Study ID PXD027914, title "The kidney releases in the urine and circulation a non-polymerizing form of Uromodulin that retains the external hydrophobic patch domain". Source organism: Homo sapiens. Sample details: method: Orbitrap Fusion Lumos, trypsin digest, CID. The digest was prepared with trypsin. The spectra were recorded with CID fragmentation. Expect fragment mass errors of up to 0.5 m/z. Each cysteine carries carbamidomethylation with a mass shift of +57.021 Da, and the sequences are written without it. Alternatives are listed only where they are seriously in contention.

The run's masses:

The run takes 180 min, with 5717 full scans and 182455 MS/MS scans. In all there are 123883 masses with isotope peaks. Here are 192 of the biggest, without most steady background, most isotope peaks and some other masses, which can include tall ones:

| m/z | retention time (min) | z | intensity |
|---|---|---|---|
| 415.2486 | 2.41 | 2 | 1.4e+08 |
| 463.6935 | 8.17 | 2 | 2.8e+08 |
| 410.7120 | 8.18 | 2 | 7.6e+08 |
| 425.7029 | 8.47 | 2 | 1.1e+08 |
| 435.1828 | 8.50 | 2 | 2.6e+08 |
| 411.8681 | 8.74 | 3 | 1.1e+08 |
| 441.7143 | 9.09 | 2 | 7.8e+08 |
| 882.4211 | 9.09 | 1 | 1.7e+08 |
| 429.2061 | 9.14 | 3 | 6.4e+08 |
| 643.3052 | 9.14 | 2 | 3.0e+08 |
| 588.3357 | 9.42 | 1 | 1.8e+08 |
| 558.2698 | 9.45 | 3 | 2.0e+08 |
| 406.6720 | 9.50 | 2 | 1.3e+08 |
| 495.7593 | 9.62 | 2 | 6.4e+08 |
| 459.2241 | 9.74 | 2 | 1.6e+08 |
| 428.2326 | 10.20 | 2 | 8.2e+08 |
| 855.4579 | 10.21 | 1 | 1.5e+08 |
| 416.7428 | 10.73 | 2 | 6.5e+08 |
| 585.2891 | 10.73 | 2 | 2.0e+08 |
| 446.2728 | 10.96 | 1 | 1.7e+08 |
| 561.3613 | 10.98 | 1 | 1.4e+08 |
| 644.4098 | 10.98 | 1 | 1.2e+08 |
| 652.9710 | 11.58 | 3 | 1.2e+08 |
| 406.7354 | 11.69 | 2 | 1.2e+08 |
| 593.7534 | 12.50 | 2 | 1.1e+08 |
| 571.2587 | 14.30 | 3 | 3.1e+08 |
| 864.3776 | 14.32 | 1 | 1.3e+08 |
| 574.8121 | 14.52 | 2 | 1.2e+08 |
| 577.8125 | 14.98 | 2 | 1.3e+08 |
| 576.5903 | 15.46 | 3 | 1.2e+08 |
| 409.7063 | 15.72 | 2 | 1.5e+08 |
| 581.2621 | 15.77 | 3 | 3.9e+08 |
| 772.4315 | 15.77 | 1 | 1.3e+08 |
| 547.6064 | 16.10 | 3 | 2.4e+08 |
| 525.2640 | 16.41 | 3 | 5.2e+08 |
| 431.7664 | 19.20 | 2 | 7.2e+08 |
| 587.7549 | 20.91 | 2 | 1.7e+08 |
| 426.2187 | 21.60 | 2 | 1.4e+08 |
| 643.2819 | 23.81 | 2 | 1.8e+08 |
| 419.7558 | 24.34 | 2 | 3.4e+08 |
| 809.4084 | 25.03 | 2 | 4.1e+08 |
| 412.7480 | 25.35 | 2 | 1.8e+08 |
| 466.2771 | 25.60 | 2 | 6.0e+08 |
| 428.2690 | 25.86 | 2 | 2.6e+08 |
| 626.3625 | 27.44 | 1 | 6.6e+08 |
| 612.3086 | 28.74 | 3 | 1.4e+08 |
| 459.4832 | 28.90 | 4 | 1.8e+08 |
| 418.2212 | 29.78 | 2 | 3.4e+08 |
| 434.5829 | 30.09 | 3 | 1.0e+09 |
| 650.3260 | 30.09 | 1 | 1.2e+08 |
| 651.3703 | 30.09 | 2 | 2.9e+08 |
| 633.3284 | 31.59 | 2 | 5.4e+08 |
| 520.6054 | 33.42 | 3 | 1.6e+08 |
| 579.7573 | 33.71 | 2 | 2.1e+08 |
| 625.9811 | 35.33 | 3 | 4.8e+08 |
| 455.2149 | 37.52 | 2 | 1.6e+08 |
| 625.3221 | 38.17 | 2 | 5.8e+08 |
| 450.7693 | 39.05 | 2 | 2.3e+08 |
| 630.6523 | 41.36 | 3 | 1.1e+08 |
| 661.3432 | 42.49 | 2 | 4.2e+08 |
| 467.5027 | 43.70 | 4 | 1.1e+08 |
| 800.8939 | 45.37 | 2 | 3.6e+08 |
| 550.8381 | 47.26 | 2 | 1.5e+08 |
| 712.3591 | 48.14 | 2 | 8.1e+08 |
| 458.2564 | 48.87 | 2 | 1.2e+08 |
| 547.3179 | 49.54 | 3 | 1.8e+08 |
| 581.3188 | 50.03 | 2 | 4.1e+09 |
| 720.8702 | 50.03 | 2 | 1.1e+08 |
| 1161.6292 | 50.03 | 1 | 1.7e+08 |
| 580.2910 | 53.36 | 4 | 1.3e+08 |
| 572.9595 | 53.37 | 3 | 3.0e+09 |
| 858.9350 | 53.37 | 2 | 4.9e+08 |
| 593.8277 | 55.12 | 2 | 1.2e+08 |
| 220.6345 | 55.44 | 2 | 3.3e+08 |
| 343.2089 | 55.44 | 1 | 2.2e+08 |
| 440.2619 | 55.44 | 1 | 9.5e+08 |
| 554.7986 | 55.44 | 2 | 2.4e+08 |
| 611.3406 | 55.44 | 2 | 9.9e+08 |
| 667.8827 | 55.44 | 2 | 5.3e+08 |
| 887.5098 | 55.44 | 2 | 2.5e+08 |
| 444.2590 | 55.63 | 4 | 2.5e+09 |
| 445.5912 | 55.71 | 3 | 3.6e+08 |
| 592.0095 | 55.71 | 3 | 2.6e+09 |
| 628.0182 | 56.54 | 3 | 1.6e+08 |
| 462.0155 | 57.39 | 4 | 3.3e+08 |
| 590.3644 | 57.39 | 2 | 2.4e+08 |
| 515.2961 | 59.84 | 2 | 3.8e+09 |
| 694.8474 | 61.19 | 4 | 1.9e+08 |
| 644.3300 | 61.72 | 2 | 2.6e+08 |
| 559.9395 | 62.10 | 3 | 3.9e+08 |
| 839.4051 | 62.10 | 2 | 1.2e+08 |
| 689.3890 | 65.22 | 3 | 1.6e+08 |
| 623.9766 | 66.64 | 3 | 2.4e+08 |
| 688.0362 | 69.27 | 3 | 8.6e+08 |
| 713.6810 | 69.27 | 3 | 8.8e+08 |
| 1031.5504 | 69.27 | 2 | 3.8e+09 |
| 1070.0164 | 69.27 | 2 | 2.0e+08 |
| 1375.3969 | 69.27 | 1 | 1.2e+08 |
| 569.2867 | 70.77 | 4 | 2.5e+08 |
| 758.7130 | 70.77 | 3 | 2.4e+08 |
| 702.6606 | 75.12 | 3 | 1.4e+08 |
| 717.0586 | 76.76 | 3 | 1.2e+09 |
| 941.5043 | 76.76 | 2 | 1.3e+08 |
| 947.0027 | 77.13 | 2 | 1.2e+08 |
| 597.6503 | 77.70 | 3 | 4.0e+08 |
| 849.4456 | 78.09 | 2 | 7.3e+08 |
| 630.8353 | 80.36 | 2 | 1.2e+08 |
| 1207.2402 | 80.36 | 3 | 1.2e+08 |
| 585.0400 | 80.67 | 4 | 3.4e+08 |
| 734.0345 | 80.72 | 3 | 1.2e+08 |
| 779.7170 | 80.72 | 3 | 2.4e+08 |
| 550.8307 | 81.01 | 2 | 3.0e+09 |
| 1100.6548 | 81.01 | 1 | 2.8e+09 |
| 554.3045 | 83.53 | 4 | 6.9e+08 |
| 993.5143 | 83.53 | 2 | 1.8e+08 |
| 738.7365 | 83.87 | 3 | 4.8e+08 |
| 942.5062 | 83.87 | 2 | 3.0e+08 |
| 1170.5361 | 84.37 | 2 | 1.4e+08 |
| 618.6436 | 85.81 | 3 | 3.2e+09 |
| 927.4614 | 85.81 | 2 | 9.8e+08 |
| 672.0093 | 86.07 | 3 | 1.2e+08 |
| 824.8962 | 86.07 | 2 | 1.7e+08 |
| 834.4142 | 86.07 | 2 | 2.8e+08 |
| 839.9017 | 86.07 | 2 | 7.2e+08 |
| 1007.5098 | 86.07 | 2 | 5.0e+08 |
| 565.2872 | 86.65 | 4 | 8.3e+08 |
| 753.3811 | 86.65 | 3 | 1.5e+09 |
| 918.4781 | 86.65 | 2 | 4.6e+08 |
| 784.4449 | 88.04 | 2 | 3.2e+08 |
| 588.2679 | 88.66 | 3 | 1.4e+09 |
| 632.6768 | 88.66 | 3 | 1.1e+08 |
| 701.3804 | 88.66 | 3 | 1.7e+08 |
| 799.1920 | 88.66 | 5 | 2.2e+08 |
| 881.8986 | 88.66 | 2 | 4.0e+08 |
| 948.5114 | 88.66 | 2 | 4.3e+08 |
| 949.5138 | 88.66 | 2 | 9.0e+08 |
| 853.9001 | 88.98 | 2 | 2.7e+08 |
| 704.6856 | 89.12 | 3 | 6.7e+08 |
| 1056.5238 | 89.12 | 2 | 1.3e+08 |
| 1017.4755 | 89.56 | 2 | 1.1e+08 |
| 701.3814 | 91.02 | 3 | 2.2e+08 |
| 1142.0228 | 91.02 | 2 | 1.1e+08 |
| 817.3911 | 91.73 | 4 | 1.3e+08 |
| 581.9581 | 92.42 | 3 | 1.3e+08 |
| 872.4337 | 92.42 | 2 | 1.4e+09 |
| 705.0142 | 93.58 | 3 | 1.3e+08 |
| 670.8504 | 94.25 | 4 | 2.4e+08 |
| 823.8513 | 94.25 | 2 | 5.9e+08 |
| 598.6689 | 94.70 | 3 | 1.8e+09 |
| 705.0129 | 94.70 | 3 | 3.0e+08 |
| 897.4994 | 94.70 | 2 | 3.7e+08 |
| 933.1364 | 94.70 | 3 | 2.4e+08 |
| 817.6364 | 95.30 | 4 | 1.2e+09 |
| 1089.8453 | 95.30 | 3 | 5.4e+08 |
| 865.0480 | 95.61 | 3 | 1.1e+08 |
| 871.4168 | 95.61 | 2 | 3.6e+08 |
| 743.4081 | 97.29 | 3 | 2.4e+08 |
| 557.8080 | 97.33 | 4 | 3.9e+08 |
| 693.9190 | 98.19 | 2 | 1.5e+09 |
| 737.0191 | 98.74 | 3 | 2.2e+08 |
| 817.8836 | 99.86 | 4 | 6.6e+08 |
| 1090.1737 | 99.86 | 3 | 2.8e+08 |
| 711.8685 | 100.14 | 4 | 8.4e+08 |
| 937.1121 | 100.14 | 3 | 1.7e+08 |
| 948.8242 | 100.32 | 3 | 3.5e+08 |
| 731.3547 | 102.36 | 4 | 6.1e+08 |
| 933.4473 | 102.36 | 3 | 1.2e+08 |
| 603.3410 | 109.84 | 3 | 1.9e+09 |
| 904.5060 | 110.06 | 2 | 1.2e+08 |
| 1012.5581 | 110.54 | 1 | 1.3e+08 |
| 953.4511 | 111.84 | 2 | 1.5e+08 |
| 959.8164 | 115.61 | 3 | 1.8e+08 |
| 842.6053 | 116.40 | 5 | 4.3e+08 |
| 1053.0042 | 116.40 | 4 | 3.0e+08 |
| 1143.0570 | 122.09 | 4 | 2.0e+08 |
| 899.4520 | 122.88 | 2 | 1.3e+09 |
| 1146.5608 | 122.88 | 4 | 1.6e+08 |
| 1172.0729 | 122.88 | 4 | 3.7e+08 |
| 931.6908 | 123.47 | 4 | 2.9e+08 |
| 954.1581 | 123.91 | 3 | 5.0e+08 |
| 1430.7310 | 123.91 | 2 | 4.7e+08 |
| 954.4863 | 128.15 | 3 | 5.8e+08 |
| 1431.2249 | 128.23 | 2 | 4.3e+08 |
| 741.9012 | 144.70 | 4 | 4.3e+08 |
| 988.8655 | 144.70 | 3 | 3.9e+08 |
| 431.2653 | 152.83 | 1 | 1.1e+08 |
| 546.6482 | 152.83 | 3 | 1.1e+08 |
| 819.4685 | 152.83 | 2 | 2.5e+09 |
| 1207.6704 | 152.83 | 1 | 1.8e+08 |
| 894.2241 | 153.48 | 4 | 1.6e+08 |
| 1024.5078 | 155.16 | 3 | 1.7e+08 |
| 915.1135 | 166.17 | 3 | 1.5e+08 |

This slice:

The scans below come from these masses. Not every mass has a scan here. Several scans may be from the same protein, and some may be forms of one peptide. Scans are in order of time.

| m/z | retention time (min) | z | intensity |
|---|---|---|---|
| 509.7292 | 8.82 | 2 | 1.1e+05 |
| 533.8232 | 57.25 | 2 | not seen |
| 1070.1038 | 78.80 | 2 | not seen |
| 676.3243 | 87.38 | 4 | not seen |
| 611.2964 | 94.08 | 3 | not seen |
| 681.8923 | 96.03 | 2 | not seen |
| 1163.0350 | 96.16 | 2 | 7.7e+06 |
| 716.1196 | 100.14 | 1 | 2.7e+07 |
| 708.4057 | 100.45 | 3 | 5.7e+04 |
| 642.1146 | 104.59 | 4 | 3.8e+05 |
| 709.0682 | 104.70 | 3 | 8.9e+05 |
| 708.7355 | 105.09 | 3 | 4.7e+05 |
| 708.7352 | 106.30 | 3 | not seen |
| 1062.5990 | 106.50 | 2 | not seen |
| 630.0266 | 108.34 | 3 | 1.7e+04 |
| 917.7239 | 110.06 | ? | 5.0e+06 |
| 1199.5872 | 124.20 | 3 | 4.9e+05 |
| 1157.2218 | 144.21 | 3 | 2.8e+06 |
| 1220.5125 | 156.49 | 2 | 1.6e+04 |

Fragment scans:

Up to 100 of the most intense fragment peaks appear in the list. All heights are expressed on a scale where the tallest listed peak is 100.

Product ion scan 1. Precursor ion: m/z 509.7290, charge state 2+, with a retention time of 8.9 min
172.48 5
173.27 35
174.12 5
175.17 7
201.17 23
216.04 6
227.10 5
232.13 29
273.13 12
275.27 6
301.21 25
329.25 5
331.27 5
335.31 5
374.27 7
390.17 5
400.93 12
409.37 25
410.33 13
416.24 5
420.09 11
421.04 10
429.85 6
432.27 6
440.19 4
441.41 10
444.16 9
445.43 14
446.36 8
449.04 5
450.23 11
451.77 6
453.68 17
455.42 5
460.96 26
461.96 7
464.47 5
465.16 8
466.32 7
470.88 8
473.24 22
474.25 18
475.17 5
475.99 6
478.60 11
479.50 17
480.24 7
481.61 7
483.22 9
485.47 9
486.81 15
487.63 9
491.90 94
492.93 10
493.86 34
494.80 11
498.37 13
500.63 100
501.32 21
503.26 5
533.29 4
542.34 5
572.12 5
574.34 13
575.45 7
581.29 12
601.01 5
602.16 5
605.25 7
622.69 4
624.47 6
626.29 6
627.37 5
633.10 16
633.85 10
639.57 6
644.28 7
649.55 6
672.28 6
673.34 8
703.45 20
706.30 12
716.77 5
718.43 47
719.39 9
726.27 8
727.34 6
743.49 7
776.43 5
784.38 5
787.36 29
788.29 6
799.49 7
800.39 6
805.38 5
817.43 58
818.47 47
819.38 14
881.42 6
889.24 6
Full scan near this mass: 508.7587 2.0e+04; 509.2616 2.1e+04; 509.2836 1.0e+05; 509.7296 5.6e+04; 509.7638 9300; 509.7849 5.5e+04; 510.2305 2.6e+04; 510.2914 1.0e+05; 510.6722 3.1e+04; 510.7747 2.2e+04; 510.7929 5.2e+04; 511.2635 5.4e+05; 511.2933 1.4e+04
Peak annotations: y1 (175.17), y2 (232.13), a2 (273.13), b2 (301.21), y7++ (441.41), precursor-H2O++ (500.63), y5 (581.29), b5 (672.28), y6 (718.43), y6 isotope (719.39), b6 (787.36), b6 isotope (788.29), y7 (881.42)
Candidates, best first:
#1 HYHSFDGR (prob. 0.99)
Source protein: IgGFc-binding protein (FCGBP, Q9Y6R7)

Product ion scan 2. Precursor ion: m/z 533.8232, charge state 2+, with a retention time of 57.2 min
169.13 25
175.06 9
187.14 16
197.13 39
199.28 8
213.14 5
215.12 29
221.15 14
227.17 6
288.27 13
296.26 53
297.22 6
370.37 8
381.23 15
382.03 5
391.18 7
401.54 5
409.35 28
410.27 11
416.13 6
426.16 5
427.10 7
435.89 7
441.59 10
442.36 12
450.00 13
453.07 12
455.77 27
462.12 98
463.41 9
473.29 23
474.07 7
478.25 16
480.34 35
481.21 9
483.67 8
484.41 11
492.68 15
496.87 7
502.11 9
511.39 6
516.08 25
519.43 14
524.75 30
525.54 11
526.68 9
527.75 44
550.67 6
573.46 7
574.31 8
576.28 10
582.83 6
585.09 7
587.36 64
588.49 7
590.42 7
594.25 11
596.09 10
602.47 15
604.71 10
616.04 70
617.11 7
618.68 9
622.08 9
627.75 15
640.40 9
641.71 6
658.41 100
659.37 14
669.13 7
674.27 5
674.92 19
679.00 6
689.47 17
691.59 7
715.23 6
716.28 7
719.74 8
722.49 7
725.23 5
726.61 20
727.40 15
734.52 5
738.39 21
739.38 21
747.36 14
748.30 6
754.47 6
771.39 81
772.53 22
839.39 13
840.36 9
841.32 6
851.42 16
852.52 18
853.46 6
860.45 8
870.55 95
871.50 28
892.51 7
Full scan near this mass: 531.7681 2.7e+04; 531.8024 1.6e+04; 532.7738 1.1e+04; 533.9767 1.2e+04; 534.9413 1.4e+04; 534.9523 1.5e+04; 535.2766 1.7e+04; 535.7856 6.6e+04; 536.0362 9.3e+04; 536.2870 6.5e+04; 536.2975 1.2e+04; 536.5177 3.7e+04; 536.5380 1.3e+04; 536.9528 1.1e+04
Peak annotations: a2 (169.13), y1 (175.06), b2 (197.13), y2 (288.27), b3 (296.26), a4 (381.23), b4 (409.35), b4 isotope (410.27), y4 (473.29), b5 (480.34), b5 isotope (481.21), precursor-H2O++ (524.75), b6-H2O (576.28), y5 (587.36), y5 isotope (588.49), y6 (658.41), y6 isotope (659.37), y7-NH3 (754.47), y7 (771.39), y7 isotope (772.53), y8 (870.55), y8 isotope (871.50), b9 (892.51)
Candidates, best first:
#1 PVVLANGQIR (prob. 0.99)
Source protein: IgGFc-binding protein (FCGBP, Q9Y6R7)

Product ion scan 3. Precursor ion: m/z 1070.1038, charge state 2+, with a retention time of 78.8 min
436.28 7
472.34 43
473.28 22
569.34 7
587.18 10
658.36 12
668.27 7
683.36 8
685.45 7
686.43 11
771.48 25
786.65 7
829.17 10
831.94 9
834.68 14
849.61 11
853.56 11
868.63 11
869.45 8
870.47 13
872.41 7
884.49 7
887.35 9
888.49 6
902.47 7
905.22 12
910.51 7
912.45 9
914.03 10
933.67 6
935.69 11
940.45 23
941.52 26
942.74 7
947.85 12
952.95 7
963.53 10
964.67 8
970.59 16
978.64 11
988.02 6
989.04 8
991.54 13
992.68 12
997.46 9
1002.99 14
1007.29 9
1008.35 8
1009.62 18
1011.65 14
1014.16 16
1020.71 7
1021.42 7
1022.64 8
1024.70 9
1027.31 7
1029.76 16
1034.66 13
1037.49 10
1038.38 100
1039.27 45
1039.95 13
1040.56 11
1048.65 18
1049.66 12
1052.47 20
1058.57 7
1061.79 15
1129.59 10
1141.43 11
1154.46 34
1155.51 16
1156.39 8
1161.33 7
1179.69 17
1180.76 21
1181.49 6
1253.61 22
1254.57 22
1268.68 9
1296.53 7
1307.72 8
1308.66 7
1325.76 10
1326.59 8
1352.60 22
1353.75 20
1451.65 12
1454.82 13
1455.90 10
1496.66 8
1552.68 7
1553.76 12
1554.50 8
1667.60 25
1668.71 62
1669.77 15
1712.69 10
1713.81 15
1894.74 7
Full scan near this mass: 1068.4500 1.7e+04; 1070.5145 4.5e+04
Against scan 2, the neutral mass is about 1072.56 Da heavier. Shared peaks include that scan's y5, y6, y7 and y8.
Peak annotations: y5-H2O (569.34), y5 (587.18), y6 (658.36), b7-NH3 (668.27), b7 (685.45), y7 (771.48), y8-NH3 or b17-H2O++ (853.56), y8 (870.47), y19++ (1020.71), y11 (1179.69), y12 (1307.72), y12 isotope (1308.66), y13 (1454.82), y13 isotope (1455.90), y15 (1668.71), y15 isotope (1669.77)
Candidates, best first:
#1 VTVNGVDM(+15.99)KLPVVLANGQIR (prob. 0.99)
Source protein: IgGFc-binding protein (FCGBP, Q9Y6R7)

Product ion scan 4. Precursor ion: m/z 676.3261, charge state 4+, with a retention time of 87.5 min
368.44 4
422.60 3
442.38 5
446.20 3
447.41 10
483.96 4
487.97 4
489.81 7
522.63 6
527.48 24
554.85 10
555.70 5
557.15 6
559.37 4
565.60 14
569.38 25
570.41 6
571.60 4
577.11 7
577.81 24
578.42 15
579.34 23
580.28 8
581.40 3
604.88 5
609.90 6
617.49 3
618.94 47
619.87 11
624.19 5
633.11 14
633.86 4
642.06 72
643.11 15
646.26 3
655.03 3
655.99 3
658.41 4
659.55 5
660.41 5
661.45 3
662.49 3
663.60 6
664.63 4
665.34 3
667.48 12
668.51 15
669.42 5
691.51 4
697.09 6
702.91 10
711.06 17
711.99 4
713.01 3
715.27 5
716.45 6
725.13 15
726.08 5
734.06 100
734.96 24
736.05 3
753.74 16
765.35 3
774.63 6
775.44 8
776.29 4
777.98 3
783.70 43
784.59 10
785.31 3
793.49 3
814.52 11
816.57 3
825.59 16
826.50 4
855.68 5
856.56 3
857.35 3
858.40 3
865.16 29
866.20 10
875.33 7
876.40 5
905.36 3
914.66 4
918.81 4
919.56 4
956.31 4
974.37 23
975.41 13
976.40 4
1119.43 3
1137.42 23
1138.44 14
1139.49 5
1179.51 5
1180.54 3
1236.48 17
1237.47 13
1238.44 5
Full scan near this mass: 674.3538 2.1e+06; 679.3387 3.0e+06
Peak annotations: y8++ (447.41), y9++ (527.48), b4 (557.15), y10++ (577.81), y5 (579.34), y5 isotope (580.28), b10++ (618.94), y11++ (642.06), y12-H2O++ (668.51), b12++ (711.06), b6 (715.27), y13++ (734.06), y14++ (783.70), b14++ (825.59), y15++ (865.16), b7 (875.33), b8-H2O (956.31), b8 (974.37), b8 isotope (975.41), b9-H2O (1119.43), b9 (1137.42), b9 isotope (1138.44), b10 (1236.48), b10 isotope (1237.47)
Candidates, best first:
#1 FDFM(+15.99)GTCVYVLAQTCGTRPGLHR (prob. 0.99)
Source protein: IgGFc-binding protein (FCGBP, Q9Y6R7)

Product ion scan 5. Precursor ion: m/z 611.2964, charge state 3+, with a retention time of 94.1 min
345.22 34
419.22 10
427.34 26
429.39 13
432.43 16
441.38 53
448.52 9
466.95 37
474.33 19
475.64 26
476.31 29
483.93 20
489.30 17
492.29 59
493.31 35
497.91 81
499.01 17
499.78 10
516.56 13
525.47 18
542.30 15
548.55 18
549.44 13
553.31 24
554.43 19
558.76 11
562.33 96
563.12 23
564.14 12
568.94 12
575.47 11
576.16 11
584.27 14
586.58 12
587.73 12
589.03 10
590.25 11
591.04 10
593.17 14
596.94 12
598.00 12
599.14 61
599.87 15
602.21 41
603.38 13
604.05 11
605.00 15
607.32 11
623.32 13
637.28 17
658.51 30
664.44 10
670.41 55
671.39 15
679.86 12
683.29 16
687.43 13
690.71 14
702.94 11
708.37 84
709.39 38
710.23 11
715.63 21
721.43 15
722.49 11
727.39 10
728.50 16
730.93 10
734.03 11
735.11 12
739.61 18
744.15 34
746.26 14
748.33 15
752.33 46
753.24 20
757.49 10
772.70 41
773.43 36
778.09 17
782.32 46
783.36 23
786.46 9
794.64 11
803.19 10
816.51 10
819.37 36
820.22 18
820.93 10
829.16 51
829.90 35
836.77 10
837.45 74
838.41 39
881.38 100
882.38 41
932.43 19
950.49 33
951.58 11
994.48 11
Peak annotations: y3 (345.22), b9++ (441.38), y4-H2O (474.33), y4 (492.29), b10++ (497.91), y9++ (525.47), b11++ (562.33), y5-NH3 (590.25), y5 (607.32), b13++ (670.41), b7 (683.29), y6 (708.37), y6 isotope (709.39), b14++ (744.15), b15++ or y14++ (772.70), b8 (782.32), b8 isotope (783.36), b16++ (829.16), y7 (837.45), y7 isotope (838.41), b9 (881.38), b9 isotope (882.38), y8 (950.49), y8 isotope (951.58), b10 (994.48)
Candidates, best first:
#1 ASQHGSDVVIETDFGLR as its M+1 isotope (prob. 0.85)
Source protein: IgGFc-binding protein (FCGBP, Q9Y6R7)

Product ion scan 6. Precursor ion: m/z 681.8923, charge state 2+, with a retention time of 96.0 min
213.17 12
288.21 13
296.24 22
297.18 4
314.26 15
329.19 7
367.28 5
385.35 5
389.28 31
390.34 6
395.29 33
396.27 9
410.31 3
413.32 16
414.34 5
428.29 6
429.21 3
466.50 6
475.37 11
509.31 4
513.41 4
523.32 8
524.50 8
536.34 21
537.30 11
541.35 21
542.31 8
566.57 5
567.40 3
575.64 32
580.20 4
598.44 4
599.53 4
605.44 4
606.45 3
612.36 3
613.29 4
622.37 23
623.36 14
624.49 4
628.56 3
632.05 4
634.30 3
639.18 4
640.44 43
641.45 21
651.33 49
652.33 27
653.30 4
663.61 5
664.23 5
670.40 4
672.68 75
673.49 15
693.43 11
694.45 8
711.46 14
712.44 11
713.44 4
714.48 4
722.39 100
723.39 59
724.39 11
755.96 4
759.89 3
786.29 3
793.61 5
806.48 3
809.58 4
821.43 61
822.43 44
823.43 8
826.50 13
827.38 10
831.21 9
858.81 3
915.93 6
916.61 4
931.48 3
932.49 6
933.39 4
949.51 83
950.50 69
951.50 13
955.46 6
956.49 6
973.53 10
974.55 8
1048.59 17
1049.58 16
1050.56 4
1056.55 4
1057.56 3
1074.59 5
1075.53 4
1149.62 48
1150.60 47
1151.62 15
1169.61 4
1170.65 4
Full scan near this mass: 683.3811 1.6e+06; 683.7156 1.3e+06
Peak annotations: b2 (213.17), y2 (288.21), b3-H2O (296.24), b3 (314.26), a4 (385.35), y3 (389.28), y3 isotope (390.34), b4-H2O (395.29), b4-H2O isotope (396.27), b4 (413.32), b4 isotope (414.34), y8++ (475.37), a5 (513.41), b5-H2O (523.32), y4 (536.34), b5 (541.35), b5 isotope (542.31), y10++ (575.64), a6 (612.36), b6-H2O (622.37), y5-NH3 (634.30), b6 (640.44), b6 isotope (641.45), y5 (651.33), y5 isotope (652.33), precursor-H2O++ (672.68), b7-H2O (693.43), b7 (711.46), y6 (722.39), y6 isotope (723.39), y7 (821.43), b8 (826.50), y8-H2O (931.48), y8-NH3 (932.49), y8-NH3 isotope (933.39), y8 (949.51), b9-H2O (955.46), b9 (973.53), y9 (1048.59), b10-H2O (1056.55), b10 (1074.59), b10 isotope (1075.53), y10 (1149.62), b11-H2O (1169.61), b11-NH3 (1170.65)
Candidates, best first:
#1 VITVQVAN(+0.98)FTLR as its M+1 isotope (prob. 0.90)
Source protein: IgGFc-binding protein (FCGBP, Q9Y6R7)

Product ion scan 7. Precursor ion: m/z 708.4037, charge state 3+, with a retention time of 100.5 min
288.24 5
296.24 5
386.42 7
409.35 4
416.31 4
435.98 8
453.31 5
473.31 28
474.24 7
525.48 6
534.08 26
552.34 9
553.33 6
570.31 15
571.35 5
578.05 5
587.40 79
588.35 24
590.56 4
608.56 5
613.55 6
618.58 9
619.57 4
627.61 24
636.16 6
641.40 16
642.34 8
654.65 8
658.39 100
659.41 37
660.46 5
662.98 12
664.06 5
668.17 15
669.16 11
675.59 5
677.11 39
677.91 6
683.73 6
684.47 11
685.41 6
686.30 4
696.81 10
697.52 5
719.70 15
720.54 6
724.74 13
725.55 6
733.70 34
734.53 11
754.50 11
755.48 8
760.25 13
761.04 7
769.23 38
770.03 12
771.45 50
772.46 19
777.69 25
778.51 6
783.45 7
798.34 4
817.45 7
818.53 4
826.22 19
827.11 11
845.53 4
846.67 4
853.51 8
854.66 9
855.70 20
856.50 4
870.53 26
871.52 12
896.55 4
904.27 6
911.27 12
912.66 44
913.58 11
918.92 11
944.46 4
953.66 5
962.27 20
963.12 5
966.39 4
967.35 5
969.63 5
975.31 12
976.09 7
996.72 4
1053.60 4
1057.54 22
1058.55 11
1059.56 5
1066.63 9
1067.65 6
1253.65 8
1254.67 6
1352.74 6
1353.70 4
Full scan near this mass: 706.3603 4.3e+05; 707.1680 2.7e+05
Compared with scan 3, the neutral mass is about 16.00 Da lighter. Shared peaks include that scan's y5, y6, y7 and y8.
Peak annotations: y2 (288.24), y3 (416.31), y8++ (435.98), b5-H2O (453.31), y4 (473.31), y4 isotope (474.24), y10++ (534.08), b6-H2O (552.34), b6 (570.31), b6 isotope (571.35), y5 (587.40), y5 isotope (588.35), y11++ (590.56), b12-H2O++ (618.58), b12++ (627.61), y6-NH3 (641.40), y6-NH3 isotope (642.34), y12++ (654.65), y6 (658.39), y6 isotope (659.41), b13++ (677.11), b14++ (733.70), y7-NH3 (754.50), b15++ (769.23), y7 (771.45), y7 isotope (772.46), y14++ (777.69), b16++ (826.22), y8-NH3 (853.51), b17++ (854.66), y16++ (855.70), y8 (870.53), y8 isotope (871.52), y17++ (912.66), b18++ (918.92), b9 (944.46), y18++ (962.27), y9 (969.63), b19++ (975.31), b10 (1057.54), b10 isotope (1058.55), y10 (1066.63), y10 isotope (1067.65), b12 (1253.65), b12 isotope (1254.67), b13 (1352.74), b13 isotope (1353.70)
Candidates, best first:
#1 VTVNGVDMKLPVVLANGQIR (prob. 0.99)
Source protein: IgGFc-binding protein (FCGBP, Q9Y6R7)

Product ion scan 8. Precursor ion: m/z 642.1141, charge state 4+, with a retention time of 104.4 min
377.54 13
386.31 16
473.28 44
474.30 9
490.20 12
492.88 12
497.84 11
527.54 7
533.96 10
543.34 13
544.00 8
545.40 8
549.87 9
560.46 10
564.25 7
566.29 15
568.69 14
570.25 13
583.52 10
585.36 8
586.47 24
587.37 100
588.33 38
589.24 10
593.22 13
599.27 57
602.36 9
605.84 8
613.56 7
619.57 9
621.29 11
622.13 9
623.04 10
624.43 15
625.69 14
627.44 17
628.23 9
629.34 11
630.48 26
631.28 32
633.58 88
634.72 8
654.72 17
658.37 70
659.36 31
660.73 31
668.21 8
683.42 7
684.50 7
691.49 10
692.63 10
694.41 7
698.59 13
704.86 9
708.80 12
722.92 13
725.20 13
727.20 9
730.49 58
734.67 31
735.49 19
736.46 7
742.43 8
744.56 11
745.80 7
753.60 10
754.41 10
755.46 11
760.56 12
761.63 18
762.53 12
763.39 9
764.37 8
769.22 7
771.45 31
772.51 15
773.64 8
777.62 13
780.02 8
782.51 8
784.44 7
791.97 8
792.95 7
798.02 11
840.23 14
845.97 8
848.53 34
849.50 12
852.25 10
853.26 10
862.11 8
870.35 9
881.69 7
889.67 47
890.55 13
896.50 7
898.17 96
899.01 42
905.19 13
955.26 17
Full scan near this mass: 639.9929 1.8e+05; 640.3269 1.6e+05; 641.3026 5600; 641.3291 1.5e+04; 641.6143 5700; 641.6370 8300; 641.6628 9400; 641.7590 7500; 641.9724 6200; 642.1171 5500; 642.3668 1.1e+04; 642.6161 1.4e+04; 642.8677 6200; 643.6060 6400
Relative to scan 7, this peptide measures about 442.24 Da heavier. The peaks in common include scan 7's y4, y5, y6, y7 and y14++. Moved by the same mass, divided by the ion's charge: scan 7's b12++ to 848.53 (b15++ here), b13++ to 898.17 (b16++ here).
Peak annotations: y4 (473.28), y4 isotope (474.30), y5 (587.37), y5 isotope (588.33), b16+++ (599.27), y6 (658.37), y6 isotope (659.36), b18+++ (660.73), b6 (742.43), y7 (771.45), y7 isotope (772.51), y14++ (777.62), b15++ (848.53), b8-NH3 (896.50), b16++ (898.17)
Candidates, best first:
#1 QWKVTVNGVDMKLPVVLANGQIR (prob. 0.99)
Source protein: IgGFc-binding protein (FCGBP, Q9Y6R7)

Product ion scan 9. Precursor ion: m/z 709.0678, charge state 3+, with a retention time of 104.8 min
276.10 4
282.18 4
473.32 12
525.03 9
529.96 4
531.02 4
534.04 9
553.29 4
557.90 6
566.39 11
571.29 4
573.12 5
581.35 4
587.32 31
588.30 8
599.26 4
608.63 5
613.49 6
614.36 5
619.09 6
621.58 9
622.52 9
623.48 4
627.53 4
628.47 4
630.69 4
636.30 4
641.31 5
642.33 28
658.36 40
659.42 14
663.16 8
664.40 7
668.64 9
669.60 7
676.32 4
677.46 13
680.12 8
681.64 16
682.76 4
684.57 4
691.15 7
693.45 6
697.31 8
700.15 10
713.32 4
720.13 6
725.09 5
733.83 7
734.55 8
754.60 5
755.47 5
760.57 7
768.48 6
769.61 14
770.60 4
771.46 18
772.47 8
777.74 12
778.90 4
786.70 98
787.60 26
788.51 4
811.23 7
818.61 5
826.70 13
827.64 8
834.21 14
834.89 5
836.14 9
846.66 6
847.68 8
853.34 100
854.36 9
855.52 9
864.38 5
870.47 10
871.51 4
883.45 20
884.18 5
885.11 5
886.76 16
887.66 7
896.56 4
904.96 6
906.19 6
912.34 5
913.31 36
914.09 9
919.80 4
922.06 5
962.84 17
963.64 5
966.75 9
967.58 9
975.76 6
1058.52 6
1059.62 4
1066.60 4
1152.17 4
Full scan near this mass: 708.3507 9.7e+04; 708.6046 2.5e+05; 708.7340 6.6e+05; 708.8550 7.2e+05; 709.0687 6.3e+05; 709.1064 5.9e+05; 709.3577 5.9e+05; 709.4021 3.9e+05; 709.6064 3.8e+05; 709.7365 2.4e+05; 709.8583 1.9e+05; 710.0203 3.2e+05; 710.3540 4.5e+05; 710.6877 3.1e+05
Peak annotations: b3-H2O (282.18), y4 (473.32), y10++ (534.04), b6-H2O (553.29), b6 (571.29), y5 (587.32), y5 isotope (588.30), y6-NH3 (641.31), y18+++ (642.33), y6 (658.36), y6 isotope (659.42), b13++ (677.46), y13++ (720.13), b15++ (769.61), y7 (771.46), y7 isotope (772.47), y14++ (777.74), b16++ (826.70), y8 (870.47), y8 isotope (871.51), y17++ (913.31), y18++ (962.84), b19-H2O++ (966.75), b10 (1058.52), b10 isotope (1059.62), y10 (1066.60)
Candidates, best first:
#1 VTVN(+0.98)GVDMKLPVVLANGQIR as its M+1 isotope (prob. 0.85)
Source protein: IgGFc-binding protein (FCGBP, Q9Y6R7)

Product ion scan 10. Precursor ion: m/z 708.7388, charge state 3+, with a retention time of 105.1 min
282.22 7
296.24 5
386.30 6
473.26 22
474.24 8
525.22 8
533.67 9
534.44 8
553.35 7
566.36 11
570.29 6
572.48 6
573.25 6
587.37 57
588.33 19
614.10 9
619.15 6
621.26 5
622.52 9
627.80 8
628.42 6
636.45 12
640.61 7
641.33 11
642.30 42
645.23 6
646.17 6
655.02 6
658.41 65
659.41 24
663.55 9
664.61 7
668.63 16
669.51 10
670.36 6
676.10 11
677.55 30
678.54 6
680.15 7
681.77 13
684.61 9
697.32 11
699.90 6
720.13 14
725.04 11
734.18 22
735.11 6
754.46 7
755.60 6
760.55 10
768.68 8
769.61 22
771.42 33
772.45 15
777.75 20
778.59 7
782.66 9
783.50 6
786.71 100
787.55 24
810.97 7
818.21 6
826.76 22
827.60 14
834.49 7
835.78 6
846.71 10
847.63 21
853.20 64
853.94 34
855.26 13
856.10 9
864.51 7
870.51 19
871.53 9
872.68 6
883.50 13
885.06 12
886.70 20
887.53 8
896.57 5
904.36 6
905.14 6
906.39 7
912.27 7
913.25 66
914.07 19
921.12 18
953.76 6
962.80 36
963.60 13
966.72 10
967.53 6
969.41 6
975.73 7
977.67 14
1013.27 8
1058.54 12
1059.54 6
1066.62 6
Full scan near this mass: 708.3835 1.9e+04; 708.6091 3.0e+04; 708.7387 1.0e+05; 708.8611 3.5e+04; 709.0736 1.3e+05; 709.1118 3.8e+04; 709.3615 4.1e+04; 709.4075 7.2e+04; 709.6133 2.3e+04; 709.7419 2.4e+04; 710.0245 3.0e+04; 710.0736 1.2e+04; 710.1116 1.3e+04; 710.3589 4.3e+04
Relative to scan 7, the neutral mass is about 1.01 Da heavier. Recurring here: that scan's b19++, y4, y5, y6, y7, y8, y10 and y14++.
Peak annotations: b3-H2O (282.22), y4 (473.26), y4 isotope (474.24), y5 (587.37), y5 isotope (588.33), b12++ (627.80), y6-NH3 (641.33), y18+++ (642.30), y6 (658.41), y6 isotope (659.41), b13++ (677.55), y13++ (720.13), b14-H2O++ (725.04), b14++ (734.18), y7-NH3 (754.46), b15-H2O++ (760.55), b15++ (769.61), y7 (771.42), y7 isotope (772.45), y14++ (777.75), b16++ or y15++ (826.76), b17++ or y16++ (855.26), y8 (870.51), y8 isotope (871.53), y17++ (913.25), y18++ (962.80), b19-H2O++ (966.72), b19++ (975.73), y19++ (1013.27), b10 (1058.54), b10 isotope (1059.54), y10 (1066.62)
Candidates, best first:
#1 VTVN(+0.98)GVDMKLPVVLANGQIR (prob. 0.65)
Source protein: IgGFc-binding protein (FCGBP, Q9Y6R7), if the peptide is right

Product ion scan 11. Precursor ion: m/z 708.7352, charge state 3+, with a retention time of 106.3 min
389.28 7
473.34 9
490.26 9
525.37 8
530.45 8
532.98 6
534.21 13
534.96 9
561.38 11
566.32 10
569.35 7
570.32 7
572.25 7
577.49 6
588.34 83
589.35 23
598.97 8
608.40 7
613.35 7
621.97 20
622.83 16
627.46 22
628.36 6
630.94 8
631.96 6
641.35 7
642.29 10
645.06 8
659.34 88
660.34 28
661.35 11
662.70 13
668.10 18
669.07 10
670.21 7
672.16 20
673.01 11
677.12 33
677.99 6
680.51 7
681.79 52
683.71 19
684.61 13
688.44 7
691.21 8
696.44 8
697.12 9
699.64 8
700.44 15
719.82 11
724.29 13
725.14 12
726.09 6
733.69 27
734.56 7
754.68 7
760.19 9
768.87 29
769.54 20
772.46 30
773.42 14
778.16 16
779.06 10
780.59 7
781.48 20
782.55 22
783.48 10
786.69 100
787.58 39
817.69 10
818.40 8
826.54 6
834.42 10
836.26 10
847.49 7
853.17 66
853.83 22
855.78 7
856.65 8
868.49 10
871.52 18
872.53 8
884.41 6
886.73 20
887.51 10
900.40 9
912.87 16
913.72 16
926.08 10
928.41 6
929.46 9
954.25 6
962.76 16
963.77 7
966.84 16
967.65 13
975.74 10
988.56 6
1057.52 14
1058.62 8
Compared with scan 7, the neutral mass is about 0.99 Da heavier. Shared peaks include scan 7's b12++, b13++, b14++, b16++, b19++, y4, y14++ and y18++.
Peak annotations: y4 (473.34), y5 (588.34), y5 isotope (589.35), b12++ (627.46), y6-H2O (641.35), y6-NH3 or y18+++ (642.29), y6 (659.34), y6 isotope (660.34), b13++ (677.12), b14++ (733.69), y7 (772.46), y7 isotope (773.42), y14++ (778.16), b16++ (826.54), y8 (871.52), y8 isotope (872.53), y18++ (962.76), b19++ (975.74), b10 (1057.52), b10 isotope (1058.62)
Candidates, best first:
#1 VTVNGVDMKLPVVLAN(+0.98)GQIR (prob. 0.98)
Source protein: IgGFc-binding protein (FCGBP, Q9Y6R7)

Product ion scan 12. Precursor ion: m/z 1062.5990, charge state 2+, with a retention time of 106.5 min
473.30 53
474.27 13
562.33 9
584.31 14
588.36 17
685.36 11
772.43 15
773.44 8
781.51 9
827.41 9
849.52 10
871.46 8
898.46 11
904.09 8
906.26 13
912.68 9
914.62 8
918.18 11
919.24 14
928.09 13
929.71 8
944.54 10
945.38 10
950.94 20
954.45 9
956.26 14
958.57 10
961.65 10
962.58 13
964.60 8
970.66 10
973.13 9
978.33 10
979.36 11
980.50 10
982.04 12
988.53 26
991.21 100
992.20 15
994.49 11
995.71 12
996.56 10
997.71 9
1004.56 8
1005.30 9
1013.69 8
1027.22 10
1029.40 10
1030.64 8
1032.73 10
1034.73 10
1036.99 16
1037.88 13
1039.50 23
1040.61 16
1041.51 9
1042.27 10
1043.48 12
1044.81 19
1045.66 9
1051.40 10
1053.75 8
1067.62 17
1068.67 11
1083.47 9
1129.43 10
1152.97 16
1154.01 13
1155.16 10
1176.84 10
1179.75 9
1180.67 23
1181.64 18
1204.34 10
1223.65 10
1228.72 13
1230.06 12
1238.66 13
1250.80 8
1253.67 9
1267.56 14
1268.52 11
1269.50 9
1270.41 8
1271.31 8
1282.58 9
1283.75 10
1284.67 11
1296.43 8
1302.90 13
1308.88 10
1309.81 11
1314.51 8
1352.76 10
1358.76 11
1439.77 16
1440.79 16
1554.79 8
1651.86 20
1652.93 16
Same neutral mass as scan 11, in a different charge state and at about the same time. Recurring here: that scan's y4, y5, y7, y8 and y18++.
Peak annotations: y4 (473.30), y4 isotope (474.27), y5 (588.36), b7 (685.36), y7 (772.43), y7 isotope (773.44), y8 (871.46), b9 (944.54), y18++ (962.58), y9 (970.66), precursor-H2O++ (1053.75), y10 (1067.62), y10 isotope (1068.67), y11 (1180.67), y11 isotope (1181.64), b12 (1253.67), y12 (1308.88), b13 (1352.76), y13 (1439.77), y13 isotope (1440.79), y14 (1554.79), b16 (1651.86), b16 isotope (1652.93)
Candidates, best first:
#1 VTVNGVDMKLPVVLAN(+0.98)GQIR (prob. 0.98)
Source protein: IgGFc-binding protein (FCGBP, Q9Y6R7)

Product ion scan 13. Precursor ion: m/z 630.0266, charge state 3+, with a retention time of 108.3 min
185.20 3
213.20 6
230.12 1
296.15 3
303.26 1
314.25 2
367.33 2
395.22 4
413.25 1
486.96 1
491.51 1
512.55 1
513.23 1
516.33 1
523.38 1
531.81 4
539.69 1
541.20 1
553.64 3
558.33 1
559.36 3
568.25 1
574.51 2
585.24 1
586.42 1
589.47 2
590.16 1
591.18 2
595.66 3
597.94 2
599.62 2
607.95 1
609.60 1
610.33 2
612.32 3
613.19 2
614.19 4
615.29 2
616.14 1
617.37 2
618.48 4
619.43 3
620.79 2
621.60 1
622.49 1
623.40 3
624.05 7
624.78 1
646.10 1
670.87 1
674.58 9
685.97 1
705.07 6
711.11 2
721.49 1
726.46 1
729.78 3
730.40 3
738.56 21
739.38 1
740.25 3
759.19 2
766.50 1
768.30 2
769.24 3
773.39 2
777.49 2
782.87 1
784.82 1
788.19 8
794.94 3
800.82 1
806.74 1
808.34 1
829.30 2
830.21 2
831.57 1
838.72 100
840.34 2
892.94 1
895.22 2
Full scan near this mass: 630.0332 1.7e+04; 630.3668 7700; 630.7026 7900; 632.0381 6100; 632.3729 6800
Peak annotations: a2 (185.20), b2 (213.20), b3-H2O (296.15), b4-H2O (395.22), y8++ (531.81), y9++ (589.47), b6-NH3 (623.40), y11++ (674.58), y12++ (738.56), y13++ (788.19), y14++ (838.72)
Candidates, best first:
#1 VITVQVAN(+0.98)FTLRLEQR (prob. 0.85)
#2 VITVQVANFTLRLEQ(+0.98)R (prob. 0.10)
These differ only in where the modification sits.
Source protein: IgGFc-binding protein (FCGBP, Q9Y6R7)

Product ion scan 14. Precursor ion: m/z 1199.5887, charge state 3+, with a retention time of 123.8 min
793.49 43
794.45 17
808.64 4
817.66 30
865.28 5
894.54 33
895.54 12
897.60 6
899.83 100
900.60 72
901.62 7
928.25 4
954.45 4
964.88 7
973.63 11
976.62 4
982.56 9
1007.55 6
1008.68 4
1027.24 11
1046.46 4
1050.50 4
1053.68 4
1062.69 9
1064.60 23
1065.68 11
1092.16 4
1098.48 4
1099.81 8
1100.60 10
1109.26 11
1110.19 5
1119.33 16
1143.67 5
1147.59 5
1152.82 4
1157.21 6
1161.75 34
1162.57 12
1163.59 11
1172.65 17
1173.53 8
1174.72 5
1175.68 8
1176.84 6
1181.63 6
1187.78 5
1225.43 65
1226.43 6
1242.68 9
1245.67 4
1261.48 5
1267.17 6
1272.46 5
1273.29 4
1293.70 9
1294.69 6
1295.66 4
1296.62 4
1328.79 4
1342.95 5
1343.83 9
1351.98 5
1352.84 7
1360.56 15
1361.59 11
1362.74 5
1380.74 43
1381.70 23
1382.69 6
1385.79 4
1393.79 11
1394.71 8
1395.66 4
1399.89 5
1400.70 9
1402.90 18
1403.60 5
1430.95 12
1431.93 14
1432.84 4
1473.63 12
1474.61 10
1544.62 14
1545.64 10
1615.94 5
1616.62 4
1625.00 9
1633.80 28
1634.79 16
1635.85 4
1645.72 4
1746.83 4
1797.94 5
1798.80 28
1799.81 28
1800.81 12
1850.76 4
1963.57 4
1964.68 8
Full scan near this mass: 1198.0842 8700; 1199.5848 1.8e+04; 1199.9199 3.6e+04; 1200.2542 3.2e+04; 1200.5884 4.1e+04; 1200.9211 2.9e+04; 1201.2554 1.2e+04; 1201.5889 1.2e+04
Peak annotations: y7 (793.49), y7 isotope (794.45), y16++ (817.66), y8 (894.54), y8 isotope (895.54), y17++ (897.60), b17-H2O++ (973.63), y19++ (976.62), b17++ (982.56), y9 (1007.55), y9 isotope (1008.68), y20++ (1027.24), y21++ (1062.69), y10 (1064.60), y10 isotope (1065.68), b9 (1098.48), b20++ (1109.26), y22++ (1119.33), y11-NH3 (1175.68), y11-NH3 isotope (1176.84), b10 (1261.48), b23++ (1267.17), y12 (1293.70), y12 isotope (1294.69), b11 (1360.56), b11 isotope (1361.59), y13 (1380.74), y13 isotope (1381.70), b26-H2O++ (1393.79), b26++ (1402.90), b12 (1473.63), b12 isotope (1474.61), b13 (1544.62), b13 isotope (1545.64), b30++ (1625.00), y16 (1633.80), y16 isotope (1634.79), b14 (1645.72), b15 (1746.83)
Candidates, best first:
#1 KFDFQGTCNYVLATTGCPGVSTQGLTPFTVTTK (prob. 0.99)
Source protein: IgGFc-binding protein (FCGBP, Q9Y6R7)

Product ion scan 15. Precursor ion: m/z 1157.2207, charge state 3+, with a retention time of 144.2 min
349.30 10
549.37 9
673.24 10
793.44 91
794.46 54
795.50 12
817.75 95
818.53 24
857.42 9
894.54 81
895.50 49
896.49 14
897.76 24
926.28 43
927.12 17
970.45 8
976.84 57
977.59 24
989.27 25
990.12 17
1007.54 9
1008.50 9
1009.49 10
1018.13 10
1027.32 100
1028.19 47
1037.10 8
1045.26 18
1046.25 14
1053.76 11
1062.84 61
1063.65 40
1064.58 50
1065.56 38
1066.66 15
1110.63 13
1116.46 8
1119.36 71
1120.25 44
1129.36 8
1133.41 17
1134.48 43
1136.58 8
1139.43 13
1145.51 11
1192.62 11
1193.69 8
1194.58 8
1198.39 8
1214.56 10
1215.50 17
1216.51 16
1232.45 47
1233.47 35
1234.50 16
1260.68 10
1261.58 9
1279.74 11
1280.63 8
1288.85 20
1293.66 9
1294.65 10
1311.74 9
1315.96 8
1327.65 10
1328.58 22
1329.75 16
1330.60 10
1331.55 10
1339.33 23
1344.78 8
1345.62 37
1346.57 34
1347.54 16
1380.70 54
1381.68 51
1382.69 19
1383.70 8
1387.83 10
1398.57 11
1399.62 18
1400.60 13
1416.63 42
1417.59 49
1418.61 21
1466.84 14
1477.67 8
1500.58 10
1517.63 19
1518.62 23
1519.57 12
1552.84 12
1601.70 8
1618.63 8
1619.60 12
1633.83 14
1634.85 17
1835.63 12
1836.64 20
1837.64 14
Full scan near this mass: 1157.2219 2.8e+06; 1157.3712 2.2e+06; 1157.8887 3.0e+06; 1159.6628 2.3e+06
Peak annotations: y3 (349.30), y5 (549.37), y7 (793.44), y7 isotope (794.46), y16++ (817.75), y8 (894.54), y8 isotope (895.50), y17++ (897.76), y18++ (926.28), y19++ (976.84), y9 (1007.54), y20-H2O++ (1018.13), y20++ (1027.32), y21++ (1062.84), y10 (1064.58), y10 isotope (1065.56), b9-H2O (1116.46), y22++ (1119.36), b9 (1134.48), b21++ (1139.43), y11 (1192.62), y11 isotope (1193.69), b22-H2O++ (1194.58), b10-H2O (1215.50), b10-H2O isotope (1216.51), b23++ (1232.45), b24-H2O++ (1279.74), b24++ (1288.85), y12 (1293.66), b11-H2O (1328.58), b11-H2O isotope (1329.75), b25++ (1339.33), y13 (1380.70), y13 isotope (1381.68), y26++ or b26++ (1387.83), b12-H2O (1399.62), b12 (1417.59), b12 isotope (1418.61), y28++ (1466.84), b13-H2O (1500.58), b13 (1518.62), b13 isotope (1519.57), b14-H2O (1601.70), b14 (1619.60), y16 (1633.83), y16 isotope (1634.85), b16 (1836.64), b16 isotope (1837.64)
Candidates, best first:
#1 FDFQGTCN(+0.98)YVLATTGCPGVSTQGLTPFTVTTK (prob. 0.30)
#2 FDFQGTCNYVLATTGCPGVSTQ(+0.98)GLTPFTVTTK (prob. 0.20)
#3 FDFQ(+0.98)GTCNYVLATTGCPGVSTQGLTPFTVTTK (prob. 0.15)
These differ only in where the modification sits.
Source protein: IgGFc-binding protein (FCGBP, Q9Y6R7), if the peptide is right

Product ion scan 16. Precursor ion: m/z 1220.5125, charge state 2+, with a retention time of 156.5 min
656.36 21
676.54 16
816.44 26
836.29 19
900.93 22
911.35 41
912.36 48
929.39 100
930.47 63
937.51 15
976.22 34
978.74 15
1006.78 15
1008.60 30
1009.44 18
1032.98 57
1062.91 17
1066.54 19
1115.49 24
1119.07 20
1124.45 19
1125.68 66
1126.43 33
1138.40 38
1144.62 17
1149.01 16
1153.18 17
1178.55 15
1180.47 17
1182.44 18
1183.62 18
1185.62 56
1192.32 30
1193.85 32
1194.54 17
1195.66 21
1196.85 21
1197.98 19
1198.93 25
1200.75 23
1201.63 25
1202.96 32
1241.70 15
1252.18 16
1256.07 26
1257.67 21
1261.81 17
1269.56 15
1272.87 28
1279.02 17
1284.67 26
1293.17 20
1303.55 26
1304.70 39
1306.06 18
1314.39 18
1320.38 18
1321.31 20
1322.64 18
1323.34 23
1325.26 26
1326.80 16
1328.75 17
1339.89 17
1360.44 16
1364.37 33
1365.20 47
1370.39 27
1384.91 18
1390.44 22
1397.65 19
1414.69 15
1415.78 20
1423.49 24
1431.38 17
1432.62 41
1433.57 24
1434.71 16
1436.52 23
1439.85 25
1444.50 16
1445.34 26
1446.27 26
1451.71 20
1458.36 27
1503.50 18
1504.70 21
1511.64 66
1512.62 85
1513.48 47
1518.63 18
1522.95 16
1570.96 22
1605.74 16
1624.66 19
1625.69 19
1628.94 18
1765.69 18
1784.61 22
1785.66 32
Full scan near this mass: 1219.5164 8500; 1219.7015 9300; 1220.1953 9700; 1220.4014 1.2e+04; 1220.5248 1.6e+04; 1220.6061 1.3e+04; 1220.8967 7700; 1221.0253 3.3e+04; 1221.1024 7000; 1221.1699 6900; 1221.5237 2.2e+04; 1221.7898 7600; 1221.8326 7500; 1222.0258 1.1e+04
Peak annotations: b7 (656.36), b8 (816.44), y6 (836.29), b9-H2O (911.35), b9-NH3 (912.36), b9 (929.39), b9 isotope (930.47), y7 (937.51), y8 or b10-H2O (1008.60), b12 (1303.55), y11 or b13-H2O (1414.69), b13 (1432.62), b13 isotope (1433.57), b14 (1503.50), y12 (1511.64), y13 (1624.66), y13 isotope (1625.69), y14 (1784.61)
Candidates, best first:
#1 EQGGQGVCLPNYEATCWLWGD (prob. 0.70)
Source protein: IgGFc-binding protein (FCGBP, Q9Y6R7), if the peptide is right

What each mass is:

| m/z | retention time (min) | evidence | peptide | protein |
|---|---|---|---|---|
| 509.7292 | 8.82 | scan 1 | HYHSFDGR | FCGBP |
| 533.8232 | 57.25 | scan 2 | PVVLANGQIR | FCGBP |
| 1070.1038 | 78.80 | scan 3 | VTVNGVDM(+15.99)KLPVVLANGQIR | FCGBP |
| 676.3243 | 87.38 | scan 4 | FDFM(+15.99)GTCVYVLAQTCGTRPGLHR | FCGBP |
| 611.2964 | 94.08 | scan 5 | ASQHGSDVVIETDFGLR as its M+1 isotope | FCGBP |
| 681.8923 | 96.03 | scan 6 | VITVQVAN(+0.98)FTLR as its M+1 isotope | FCGBP |
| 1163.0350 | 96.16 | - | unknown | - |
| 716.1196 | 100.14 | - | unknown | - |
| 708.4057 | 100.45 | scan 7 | VTVNGVDMKLPVVLANGQIR | FCGBP |
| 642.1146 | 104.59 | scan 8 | QWKVTVNGVDMKLPVVLANGQIR | FCGBP |
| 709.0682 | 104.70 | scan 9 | VTVN(+0.98)GVDMKLPVVLANGQIR as its M+1 isotope | FCGBP |
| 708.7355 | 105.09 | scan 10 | VTVN(+0.98)GVDMKLPVVLANGQIR (uncertain) | FCGBP, if the peptide is right |
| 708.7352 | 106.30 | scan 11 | VTVNGVDMKLPVVLAN(+0.98)GQIR | FCGBP |
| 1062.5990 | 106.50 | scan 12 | VTVNGVDMKLPVVLAN(+0.98)GQIR | FCGBP |
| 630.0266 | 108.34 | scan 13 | VITVQVAN(+0.98)FTLRLEQR (site uncertain) | FCGBP |
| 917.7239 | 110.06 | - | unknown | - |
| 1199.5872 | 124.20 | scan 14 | KFDFQGTCNYVLATTGCPGVSTQGLTPFTVTTK | FCGBP |
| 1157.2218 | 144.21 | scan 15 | FDFQGTCN(+0.98)YVLATTGCPGVSTQGLTPFTVTTK (only a guess) | FCGBP, if the peptide is right |
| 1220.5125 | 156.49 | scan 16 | EQGGQGVCLPNYEATCWLWGD (uncertain) | FCGBP, if the peptide is right |

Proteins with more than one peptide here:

- Scans 1, 2, 3, 4, 5, 6, 7, 8, 9, 11, 12, 13 and 14: 9 peptides of IgGFc-binding protein (FCGBP, Q9Y6R7). These scans cover residues 1268-1290, 1310-1365 and 1680-1720 of its 5405 residues. Scans 10, 15 and 16 may belong here too.